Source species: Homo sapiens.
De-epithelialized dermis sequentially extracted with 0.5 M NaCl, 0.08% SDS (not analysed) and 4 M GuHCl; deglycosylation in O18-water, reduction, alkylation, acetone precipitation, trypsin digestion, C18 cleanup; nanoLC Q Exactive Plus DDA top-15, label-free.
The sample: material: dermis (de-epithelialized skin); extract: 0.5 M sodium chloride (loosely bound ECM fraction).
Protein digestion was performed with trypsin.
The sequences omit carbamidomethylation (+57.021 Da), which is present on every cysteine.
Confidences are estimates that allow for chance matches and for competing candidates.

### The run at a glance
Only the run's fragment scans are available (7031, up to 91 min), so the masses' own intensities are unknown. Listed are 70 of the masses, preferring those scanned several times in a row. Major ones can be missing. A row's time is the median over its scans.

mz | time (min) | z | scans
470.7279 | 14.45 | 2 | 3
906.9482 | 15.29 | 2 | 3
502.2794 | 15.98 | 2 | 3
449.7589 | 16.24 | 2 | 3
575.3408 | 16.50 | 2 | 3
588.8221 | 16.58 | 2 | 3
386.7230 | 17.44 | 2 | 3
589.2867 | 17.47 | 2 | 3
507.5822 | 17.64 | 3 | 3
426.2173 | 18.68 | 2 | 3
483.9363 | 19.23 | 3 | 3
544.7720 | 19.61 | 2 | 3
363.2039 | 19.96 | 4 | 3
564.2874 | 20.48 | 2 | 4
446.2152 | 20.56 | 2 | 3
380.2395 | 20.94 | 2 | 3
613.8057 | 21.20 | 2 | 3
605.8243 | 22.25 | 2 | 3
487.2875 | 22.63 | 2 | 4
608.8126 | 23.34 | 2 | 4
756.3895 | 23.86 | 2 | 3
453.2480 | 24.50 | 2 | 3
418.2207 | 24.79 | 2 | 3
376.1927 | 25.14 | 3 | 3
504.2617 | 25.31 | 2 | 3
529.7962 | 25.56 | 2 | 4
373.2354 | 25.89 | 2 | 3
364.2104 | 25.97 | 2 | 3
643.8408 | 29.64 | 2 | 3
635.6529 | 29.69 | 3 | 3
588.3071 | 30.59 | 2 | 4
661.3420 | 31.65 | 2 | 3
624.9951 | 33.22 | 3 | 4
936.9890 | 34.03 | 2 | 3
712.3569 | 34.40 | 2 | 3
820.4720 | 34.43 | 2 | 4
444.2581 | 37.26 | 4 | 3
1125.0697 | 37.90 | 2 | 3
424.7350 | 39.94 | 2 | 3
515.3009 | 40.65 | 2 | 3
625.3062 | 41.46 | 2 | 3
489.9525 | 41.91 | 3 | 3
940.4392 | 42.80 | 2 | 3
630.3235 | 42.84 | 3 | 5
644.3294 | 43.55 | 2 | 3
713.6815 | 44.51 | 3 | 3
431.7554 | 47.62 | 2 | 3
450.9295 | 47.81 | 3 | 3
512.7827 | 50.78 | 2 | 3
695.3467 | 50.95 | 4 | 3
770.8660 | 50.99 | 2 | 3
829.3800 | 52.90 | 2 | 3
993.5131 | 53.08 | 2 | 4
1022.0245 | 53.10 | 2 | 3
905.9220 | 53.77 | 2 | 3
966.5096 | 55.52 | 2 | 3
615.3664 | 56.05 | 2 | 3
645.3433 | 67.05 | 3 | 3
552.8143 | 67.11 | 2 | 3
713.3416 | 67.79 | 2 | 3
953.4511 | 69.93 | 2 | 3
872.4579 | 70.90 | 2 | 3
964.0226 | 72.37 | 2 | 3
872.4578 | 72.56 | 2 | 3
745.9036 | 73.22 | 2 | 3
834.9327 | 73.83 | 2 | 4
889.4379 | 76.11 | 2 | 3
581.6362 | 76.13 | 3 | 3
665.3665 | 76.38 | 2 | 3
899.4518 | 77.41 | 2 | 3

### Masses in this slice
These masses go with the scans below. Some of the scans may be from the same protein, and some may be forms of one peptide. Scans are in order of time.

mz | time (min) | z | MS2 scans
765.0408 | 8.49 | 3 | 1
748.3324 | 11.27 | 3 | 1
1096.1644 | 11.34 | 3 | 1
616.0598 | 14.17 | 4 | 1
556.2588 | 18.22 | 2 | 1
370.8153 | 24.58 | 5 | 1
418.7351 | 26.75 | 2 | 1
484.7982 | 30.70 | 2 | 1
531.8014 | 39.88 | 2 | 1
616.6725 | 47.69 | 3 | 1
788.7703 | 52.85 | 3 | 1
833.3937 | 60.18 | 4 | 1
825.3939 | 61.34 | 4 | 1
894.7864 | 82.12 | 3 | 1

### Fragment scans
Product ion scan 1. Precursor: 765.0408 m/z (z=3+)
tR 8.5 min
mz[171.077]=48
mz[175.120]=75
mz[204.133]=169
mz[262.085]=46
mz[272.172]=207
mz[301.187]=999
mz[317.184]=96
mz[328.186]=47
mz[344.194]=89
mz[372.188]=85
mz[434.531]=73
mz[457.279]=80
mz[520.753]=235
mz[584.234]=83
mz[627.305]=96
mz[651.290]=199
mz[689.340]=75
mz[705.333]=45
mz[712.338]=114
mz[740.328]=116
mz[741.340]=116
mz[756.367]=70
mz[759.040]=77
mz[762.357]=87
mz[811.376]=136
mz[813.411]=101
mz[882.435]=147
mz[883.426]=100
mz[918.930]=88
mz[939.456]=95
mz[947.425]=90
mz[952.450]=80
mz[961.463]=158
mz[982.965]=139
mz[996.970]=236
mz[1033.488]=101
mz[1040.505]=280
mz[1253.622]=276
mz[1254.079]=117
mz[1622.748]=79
Best hit: GGLGSP(ox)GPKGDKGEP(ox)GGP(ox)GADGVPGK
Certainty: very low
Annotation:
int(P(ox)G)	171.077
y(2)	204.133
y(3)	301.187
a(5)	344.194
b(5)	372.188
y(5)	457.279
y(12)++	520.753
b(14)++	627.305
b(16)++	712.338
p-H2O+++	759.040
y(9)	813.411
b(21)++	918.930
b(11)	939.456
b(22)++	947.425
y(21)-H2O++	952.450
y(21)++	961.463
b(23)++	996.970
y(23)++	1033.488
y(12)	1040.505
b(14)	1253.622

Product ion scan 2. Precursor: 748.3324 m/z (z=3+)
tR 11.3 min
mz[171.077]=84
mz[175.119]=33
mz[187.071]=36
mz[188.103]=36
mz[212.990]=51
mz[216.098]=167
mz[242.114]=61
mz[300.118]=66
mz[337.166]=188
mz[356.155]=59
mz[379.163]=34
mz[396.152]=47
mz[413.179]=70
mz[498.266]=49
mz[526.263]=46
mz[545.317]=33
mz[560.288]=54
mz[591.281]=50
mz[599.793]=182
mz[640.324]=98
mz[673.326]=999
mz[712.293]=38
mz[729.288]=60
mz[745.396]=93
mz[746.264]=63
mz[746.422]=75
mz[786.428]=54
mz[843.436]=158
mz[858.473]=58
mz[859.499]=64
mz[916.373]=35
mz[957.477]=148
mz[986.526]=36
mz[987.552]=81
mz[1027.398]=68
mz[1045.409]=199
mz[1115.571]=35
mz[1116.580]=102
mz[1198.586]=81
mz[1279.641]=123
Best hit: GEDGKDGSP(ox)GEP(ox)GANGLP(ox)GAAGER
Certainty: very low
Annotation:
int(P(ox)G)	171.077
y(1)	175.119
b(2)	187.071
int(P(ox)GA)	242.114
int(P(ox)GE)	300.118
y(7)++	337.166
int(P(ox)GAN)	356.155
int(P(ox)GANG)	413.179
int(P(ox)GANGL)	526.263
y(6)	560.288
y(13)-NH3++	591.281
y(13)++	599.793
y(7)	673.326
b(16)++	729.288
y(9)	843.436
b(10)	916.373
y(10)	957.477
b(11)-H2O	1027.398
b(11)	1045.409
y(13)	1198.586

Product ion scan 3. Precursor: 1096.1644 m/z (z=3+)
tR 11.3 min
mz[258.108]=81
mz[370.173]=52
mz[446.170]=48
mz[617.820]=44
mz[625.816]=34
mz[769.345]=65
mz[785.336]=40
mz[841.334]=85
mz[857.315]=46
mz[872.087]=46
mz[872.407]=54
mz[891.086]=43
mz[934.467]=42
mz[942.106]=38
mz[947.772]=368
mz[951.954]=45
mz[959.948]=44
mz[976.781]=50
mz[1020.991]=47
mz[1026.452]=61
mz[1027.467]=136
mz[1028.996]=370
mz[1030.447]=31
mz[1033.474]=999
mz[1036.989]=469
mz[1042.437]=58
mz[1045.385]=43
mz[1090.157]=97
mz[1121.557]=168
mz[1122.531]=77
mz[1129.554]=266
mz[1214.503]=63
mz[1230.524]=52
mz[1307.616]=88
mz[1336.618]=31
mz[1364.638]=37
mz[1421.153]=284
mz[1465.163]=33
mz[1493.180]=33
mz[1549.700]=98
Best hit: GMP(ox)GSP(ox)GGP(ox)GSDGKPGPP(ox)GSQGESGRP(ox)GPPGPSGPR
Certainty: very low
Annotation:
int(P(ox)GS)	258.108
b(5)	446.170
y(13)++	617.820
y(10)	934.467
y(20)++	951.954
y(22)++	1028.996
y(34)+++	1033.474
b(12)	1045.385
p-H2O+++	1090.157
y(24)++	1121.557
b(14)	1230.524
y(28)++	1307.616
y(30)++	1364.638
y(31)++	1421.153
y(33)++	1493.180
y(34)++	1549.700

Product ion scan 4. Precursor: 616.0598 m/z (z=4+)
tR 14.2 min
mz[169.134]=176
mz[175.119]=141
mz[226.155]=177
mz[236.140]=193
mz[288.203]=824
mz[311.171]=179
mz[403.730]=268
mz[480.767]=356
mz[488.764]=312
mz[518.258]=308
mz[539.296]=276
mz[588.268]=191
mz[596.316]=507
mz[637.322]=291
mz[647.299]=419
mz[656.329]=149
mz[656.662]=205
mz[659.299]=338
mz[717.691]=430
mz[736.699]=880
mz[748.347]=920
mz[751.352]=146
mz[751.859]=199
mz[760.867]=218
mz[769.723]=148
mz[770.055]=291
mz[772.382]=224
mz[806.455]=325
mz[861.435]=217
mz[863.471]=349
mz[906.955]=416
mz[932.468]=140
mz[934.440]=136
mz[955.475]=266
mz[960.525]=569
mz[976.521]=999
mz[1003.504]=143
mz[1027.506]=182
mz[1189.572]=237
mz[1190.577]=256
Best hit: GPVGPSGPP(ox)GKDGTSGHPGPIGPP(ox)GPR
Certainty: low
Runners-up: GPVGPSGPPGKDGTSGHP(ox)GPIGPP(ox)GPR (very low)
Annotation, taking the likeliest candidate:
y(1)	175.119
a(3)	226.155
b(3)-H2O	236.140
b(4)	311.171
y(8)++	403.730
y(10)++	480.767
y(5)	539.296
y(6)	596.316
y(20)+++	637.322
y(21)+++	656.329
y(21)+++ iso1	656.662
y(23)+++	717.691
y(24)+++	736.699
b(17)++	751.352
b(17)++ iso1	751.859
y(25)+++	769.723
y(25)+++ iso1	770.055
y(8)	806.455
y(9)	863.471
y(19)++	906.955
y(20)++	955.475
y(10)	960.525
y(22)++	1027.506

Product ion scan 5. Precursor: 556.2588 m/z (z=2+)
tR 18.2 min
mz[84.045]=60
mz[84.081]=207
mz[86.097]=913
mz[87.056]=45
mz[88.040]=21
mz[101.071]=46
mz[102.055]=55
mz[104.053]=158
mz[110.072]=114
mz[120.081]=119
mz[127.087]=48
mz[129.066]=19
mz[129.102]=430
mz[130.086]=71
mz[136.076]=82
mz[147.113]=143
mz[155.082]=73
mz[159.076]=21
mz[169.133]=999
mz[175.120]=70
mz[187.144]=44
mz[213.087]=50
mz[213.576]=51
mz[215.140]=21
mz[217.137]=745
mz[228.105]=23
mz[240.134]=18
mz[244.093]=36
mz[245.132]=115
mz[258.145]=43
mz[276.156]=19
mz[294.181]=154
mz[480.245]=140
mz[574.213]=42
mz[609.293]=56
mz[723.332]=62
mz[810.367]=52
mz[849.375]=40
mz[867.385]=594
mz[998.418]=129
Best hit: LMGSNEGEFK
Certainty: very high
Annotation:
Imm-E-H2O	84.045
Imm-K-NH3	84.081
Imm-L/I	86.097
Imm-N	87.056
Imm-E	102.055
Imm-M	104.053
Imm-F	120.081
y(1)-H2O	129.102
y(1)-NH3	130.086
y(1)	147.113
a(2)	217.137
int(NE)	244.093
b(2)	245.132
y(2)	294.181
y(4)	480.245
y(5)	609.293
y(6)	723.332
y(7)	810.367
y(8)-H2O	849.375
y(8)	867.385
y(9)	998.418

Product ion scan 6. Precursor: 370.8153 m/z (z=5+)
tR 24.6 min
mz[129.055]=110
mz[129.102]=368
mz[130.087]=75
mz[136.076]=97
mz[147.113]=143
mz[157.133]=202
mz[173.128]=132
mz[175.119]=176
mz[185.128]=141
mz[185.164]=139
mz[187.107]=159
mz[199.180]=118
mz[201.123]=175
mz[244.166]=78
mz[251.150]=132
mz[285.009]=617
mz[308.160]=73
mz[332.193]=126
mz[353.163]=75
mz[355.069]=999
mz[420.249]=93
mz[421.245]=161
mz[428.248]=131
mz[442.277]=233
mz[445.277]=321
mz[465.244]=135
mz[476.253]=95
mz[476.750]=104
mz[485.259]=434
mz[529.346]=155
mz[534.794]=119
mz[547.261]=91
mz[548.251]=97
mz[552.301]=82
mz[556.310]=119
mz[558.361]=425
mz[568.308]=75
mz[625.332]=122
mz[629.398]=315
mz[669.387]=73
Best hit: KGLEQLLVGGSHLKENK
Certainty: high
Annotation:
y(1)-H2O	129.102
y(1)-NH3	130.087
y(1)	147.113
b(4)	428.248
y(9)-H2O++	476.253
y(9)-NH3++	476.750
y(9)++	485.259
y(10)++	534.794
b(5)	556.310
b(6)	669.387

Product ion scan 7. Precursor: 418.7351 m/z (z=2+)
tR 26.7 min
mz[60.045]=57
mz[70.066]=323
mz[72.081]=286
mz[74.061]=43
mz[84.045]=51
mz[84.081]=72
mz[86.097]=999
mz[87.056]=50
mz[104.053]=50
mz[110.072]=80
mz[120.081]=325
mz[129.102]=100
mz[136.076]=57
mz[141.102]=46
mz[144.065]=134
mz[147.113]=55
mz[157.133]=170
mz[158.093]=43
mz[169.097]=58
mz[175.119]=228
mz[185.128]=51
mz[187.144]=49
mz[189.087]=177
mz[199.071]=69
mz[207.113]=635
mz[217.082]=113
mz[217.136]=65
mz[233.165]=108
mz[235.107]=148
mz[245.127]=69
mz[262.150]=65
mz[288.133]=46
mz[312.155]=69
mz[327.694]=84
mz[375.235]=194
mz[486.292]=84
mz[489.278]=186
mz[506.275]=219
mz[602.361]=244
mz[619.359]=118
Best hit: SFINSIR
Certainty: high
Annotation:
a(1)	60.045
Imm-L/I	86.097
Imm-N	87.056
Imm-F	120.081
y(1)-NH3	158.093
y(1)	175.119
a(2)	207.113
b(2)	235.107
y(3)	375.235
y(4)	489.278
y(5)	602.361

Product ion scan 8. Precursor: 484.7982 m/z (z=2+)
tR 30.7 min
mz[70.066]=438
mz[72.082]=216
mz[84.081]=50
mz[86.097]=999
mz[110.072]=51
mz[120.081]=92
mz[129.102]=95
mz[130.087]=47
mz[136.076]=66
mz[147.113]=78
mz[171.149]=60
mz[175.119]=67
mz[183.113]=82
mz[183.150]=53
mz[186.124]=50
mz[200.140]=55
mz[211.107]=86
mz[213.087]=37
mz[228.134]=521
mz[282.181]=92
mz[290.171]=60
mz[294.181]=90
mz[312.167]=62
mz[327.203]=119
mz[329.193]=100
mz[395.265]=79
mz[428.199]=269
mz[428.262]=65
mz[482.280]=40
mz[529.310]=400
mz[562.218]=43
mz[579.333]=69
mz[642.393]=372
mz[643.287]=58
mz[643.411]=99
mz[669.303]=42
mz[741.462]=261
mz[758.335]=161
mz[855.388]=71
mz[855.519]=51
Best hit: LNVITVGPR
Certainty: very high
Annotation:
Imm-P	70.066
Imm-V	72.082
Imm-L/I	86.097
y(1)	175.119
a(2)	200.140
b(2)-NH3	211.107
b(2)	228.134
y(3)-NH3	312.167
b(3)	327.203
y(3)	329.193
y(4)	428.262
y(5)	529.310
y(6)	642.393
y(7)	741.462

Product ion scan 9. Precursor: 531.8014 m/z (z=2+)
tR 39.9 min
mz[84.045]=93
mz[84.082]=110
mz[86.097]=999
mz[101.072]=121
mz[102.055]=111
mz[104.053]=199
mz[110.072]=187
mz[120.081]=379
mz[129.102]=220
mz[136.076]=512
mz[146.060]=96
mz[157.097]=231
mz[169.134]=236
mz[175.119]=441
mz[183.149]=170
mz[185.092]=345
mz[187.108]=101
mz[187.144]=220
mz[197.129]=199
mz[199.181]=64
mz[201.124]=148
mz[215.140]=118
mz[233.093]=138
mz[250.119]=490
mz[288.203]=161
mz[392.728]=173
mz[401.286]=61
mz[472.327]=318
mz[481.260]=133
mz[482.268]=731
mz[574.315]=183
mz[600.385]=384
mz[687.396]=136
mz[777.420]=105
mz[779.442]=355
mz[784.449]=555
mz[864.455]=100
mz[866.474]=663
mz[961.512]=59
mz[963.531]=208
Best hit: unknown

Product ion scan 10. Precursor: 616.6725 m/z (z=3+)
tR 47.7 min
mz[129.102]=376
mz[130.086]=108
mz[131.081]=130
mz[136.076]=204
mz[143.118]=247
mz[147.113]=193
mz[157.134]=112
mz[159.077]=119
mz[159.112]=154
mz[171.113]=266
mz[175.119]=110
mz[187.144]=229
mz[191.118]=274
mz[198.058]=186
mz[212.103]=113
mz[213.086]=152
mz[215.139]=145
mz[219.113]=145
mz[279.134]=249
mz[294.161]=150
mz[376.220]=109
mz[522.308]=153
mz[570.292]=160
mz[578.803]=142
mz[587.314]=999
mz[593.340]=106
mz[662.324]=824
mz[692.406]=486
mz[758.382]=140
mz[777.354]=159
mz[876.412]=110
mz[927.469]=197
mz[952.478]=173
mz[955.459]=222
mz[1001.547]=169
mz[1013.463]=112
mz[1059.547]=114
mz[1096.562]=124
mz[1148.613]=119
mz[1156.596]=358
Best hit: VALLSHAPPDFLPNTQK
Certainty: very high
Annotation:
y(1)-H2O	129.102
y(1)-NH3	130.086
a(2)	143.118
y(1)	147.113
b(2)	171.113
int(PN)	212.103
int(PD)	213.086
y(5)++	294.161
y(3)	376.220
y(5)-NH3	570.292
y(10)++	578.803
y(5)	587.314
b(7)	692.406
b(10)	1001.547
y(9)	1059.547
b(11)	1148.613
y(10)	1156.596

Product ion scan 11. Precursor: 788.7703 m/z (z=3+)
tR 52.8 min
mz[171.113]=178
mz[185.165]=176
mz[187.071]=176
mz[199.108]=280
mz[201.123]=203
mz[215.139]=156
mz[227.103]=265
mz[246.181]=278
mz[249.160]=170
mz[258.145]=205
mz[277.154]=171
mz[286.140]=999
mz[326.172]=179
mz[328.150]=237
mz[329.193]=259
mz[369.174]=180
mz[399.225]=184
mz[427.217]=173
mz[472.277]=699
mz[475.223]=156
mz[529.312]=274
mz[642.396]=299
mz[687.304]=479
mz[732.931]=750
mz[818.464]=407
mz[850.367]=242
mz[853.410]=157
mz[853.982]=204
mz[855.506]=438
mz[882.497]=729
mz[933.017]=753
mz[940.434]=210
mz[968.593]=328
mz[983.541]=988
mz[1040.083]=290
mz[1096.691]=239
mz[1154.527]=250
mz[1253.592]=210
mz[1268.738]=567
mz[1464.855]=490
Compared with scan 8, the neutral mass is about 1395.71 Da heavier. Shared peaks include scan 8's y(3), y(5) and y(6).
Best hit: ADVLTTGAGNPVGDKLNVITVGPR
Certainty: very high
Annotation:
b(2)	187.071
int(TV)	201.123
int(LT)	215.139
a(3)	258.145
b(3)	286.140
y(3)	329.193
b(4)	399.225
y(5)	529.312
y(6)	642.396
y(14)++	732.931
y(16)++	818.464
y(17)++	853.982
y(8)	855.506
y(18)++	882.497
y(19)++	933.017
y(9)	968.593
y(20)++	983.541
y(21)++	1040.083
y(10)	1096.691
y(12)	1268.738
y(14)	1464.855

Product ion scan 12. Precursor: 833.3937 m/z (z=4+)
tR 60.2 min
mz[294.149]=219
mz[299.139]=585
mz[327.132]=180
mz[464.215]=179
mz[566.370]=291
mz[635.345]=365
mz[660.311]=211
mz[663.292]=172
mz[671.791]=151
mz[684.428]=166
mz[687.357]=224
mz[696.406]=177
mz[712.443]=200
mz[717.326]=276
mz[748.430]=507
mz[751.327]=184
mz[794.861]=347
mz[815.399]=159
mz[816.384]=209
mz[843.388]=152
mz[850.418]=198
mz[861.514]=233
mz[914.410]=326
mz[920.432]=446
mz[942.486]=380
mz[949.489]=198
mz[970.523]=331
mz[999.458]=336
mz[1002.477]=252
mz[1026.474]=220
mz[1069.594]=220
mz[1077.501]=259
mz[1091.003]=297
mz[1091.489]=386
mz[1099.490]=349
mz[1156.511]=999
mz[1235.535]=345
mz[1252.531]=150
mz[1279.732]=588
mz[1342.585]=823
Best hit: GYRGPEGPQGPP(ox)GHQGPPGPDECEILDIIM(ox)K
Certainty: very low
Annotation:
y(2)	294.149
int(PPGPD)	464.215
y(5)	635.345
b(6)	660.311
y(6)-CH4SO	684.428
b(7)	717.326
y(6)	748.430
b(16)++	794.861
b(17)++	843.388
y(7)	861.514
b(19)++	920.432
b(10)	999.458
b(21)++	1026.474
b(22)++	1091.003
b(24)++	1235.535

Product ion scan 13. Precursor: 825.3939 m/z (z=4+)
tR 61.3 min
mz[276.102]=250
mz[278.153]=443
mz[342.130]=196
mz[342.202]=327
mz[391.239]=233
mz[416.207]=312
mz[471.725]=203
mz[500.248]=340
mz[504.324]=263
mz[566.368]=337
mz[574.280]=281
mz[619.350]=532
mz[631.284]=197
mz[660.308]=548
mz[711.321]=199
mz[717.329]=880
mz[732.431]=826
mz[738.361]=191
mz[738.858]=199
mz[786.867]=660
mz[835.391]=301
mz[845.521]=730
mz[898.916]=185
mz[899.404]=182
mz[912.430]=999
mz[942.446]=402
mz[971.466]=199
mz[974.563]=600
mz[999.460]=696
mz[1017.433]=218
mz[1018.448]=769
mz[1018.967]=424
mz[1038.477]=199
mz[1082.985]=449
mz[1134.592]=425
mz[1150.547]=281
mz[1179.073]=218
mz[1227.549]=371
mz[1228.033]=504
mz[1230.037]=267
Best hit: GYRGPEGPQGPPGHQGPPGPDECEILDIIMK
Certainty: very high
Annotation:
y(2)	278.153
int(PDE)	342.130
int(ILD)	342.202
y(3)	391.239
b(4)-H2O	416.207
b(9)++	471.725
y(4)	504.324
y(5)	619.350
b(6)	660.308
b(7)	717.329
y(6)	732.431
y(12)++	738.361
y(12)++ iso1	738.858
b(16)++	786.867
b(17)++	835.391
y(7)	845.521
b(19)++	912.430
b(9)	942.446
a(10)	971.466
y(8)	974.563
b(10)	999.460
b(22)++	1082.985
y(9)	1134.592
y(21)++	1150.547
y(22)++	1179.073
b(24)++	1227.549

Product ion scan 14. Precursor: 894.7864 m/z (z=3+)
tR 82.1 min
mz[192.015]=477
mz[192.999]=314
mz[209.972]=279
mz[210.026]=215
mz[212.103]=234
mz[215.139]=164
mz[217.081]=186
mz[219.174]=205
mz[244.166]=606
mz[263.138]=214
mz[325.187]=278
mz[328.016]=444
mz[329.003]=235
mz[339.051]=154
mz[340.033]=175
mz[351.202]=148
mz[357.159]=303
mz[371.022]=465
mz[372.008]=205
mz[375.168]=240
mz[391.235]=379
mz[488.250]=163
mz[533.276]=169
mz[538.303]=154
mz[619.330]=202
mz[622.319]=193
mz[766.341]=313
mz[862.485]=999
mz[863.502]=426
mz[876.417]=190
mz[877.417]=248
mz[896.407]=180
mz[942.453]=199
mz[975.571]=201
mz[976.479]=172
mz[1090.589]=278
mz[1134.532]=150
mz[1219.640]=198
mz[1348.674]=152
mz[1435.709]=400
Best hit: ITCIYDPLGTISEEDLPNLFFPK
Certainty: very high
Annotation:
int(PN)	212.103
b(2)	215.139
int(SE)	217.081
y(2)	244.166
int(LPN)	325.187
b(3)-H2O	357.159
b(3)	375.168
y(3)	391.235
b(4)	488.250
y(4)	538.303
b(6)	766.341
y(7)	862.485
y(8)	975.571
b(8)	976.479
y(9)	1090.589
b(10)	1134.532
y(10)	1219.640
y(11)	1348.674
y(12)	1435.709

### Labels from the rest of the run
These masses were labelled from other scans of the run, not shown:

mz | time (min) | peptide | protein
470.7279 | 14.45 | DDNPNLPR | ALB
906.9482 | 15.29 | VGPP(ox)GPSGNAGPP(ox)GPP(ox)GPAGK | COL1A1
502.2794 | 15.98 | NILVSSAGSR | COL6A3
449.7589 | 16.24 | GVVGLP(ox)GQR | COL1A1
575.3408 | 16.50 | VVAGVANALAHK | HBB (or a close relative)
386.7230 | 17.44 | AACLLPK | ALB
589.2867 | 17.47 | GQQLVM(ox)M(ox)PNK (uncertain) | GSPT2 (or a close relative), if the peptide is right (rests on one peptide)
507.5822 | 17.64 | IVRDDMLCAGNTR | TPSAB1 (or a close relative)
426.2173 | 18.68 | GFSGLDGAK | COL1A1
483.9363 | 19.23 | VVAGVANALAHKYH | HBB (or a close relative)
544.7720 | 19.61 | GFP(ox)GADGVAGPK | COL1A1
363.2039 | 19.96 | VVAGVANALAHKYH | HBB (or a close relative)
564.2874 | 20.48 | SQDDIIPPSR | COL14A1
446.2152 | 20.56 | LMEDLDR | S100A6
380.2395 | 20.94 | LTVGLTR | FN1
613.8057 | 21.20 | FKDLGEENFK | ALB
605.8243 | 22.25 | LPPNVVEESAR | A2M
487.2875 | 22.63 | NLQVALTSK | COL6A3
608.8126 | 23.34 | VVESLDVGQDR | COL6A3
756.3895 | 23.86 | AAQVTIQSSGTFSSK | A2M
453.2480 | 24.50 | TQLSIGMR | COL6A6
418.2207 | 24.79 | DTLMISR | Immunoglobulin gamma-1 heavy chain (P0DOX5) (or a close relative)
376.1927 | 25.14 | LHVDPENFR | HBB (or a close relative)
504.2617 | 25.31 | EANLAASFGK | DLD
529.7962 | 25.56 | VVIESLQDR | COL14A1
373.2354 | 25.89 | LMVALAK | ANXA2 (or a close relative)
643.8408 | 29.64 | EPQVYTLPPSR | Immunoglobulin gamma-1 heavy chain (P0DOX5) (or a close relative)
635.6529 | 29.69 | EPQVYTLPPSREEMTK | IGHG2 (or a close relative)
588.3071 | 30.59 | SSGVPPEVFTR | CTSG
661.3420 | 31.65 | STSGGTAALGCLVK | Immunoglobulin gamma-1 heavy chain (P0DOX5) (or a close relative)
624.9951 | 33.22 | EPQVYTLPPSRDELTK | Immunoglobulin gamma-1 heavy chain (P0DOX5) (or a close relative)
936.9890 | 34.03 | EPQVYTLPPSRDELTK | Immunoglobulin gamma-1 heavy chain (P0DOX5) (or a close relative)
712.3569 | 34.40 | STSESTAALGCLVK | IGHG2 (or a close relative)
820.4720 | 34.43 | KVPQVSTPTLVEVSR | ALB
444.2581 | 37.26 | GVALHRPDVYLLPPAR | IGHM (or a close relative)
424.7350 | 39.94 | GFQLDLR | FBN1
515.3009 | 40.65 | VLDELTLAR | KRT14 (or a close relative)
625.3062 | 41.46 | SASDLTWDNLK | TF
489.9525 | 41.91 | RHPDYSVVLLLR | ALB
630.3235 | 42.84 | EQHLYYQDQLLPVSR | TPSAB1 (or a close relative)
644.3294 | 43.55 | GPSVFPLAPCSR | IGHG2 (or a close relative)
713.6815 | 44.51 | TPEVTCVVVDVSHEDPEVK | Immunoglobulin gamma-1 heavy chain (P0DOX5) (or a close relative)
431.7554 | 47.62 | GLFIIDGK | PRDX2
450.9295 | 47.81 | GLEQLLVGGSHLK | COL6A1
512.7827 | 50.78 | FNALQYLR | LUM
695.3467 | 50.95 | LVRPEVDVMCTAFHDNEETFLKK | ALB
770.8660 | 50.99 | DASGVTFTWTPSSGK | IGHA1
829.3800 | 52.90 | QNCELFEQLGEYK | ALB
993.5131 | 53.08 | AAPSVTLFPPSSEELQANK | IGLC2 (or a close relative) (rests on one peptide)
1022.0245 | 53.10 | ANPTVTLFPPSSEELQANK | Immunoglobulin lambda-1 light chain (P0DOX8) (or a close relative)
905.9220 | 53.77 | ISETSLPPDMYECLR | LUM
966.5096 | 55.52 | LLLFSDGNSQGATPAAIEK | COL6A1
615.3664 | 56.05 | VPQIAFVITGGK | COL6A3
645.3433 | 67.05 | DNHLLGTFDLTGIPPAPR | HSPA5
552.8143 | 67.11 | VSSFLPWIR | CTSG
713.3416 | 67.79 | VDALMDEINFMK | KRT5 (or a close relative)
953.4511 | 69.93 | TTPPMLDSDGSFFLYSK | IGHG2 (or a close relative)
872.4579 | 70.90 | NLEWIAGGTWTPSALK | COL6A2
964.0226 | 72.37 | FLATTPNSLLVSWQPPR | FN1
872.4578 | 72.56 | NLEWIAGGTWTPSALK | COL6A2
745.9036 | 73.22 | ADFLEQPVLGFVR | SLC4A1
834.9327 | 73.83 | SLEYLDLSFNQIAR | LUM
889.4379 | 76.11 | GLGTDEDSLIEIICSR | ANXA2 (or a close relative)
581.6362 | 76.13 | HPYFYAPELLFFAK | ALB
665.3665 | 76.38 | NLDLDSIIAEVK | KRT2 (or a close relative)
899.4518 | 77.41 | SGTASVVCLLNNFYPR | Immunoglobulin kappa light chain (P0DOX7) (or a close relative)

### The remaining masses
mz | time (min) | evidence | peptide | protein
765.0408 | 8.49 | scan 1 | GGLGSP(ox)GPKGDKGEP(ox)GGP(ox)GADGVPGK (only a guess) | COL3A1, if the peptide is right
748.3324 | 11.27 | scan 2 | GEDGKDGSP(ox)GEP(ox)GANGLP(ox)GAAGER (only a guess) | COL3A1, if the peptide is right
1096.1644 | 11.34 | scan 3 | GMP(ox)GSP(ox)GGP(ox)GSDGKPGPP(ox)GSQGESGRP(ox)GPPGPSGPR (only a guess) | COL3A1, if the peptide is right
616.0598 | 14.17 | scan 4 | GPVGPSGPP(ox)GKDGTSGHPGPIGPP(ox)GPR (uncertain) | COL3A1, if the peptide is right
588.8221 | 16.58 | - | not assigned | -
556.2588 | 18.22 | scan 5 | LMGSNEGEFK | COL3A1
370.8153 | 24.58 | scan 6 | KGLEQLLVGGSHLKENK | COL6A1
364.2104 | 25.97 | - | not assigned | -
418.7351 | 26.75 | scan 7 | SFINSIR | COL6A6
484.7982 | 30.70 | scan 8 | LNVITVGPR | CAT
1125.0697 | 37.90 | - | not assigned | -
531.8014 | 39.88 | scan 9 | not assigned | -
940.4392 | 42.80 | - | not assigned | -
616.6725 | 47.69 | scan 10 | VALLSHAPPDFLPNTQK | COL6A6
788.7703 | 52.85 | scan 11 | ADVLTTGAGNPVGDKLNVITVGPR | CAT
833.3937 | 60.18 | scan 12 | GYRGPEGPQGPP(ox)GHQGPPGPDECEILDIIM(ox)K (only a guess) | COL6A1, if the peptide is right
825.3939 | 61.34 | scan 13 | GYRGPEGPQGPPGHQGPPGPDECEILDIIMK | COL6A1
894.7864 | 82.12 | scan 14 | ITCIYDPLGTISEEDLPNLFFPK | OLFML1

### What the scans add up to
- Scans 6 and 13: 2 peptides of Collagen alpha-1(VI) chain (COL6A1, P12109). These scans cover residues 135-151 and 572-602 of its 1028 residues. Scan 12 may belong here too.
- Scans 7 and 10: 2 peptides of Collagen alpha-6(VI) chain (COL6A6, A6NMZ7). These scans cover residues 2010-2026 and 2161-2167 of its 2263 residues.
- Scans 8 and 11: 2 peptides of Catalase (CAT, P04040). These scans cover residues 24-47 of its 527 residues.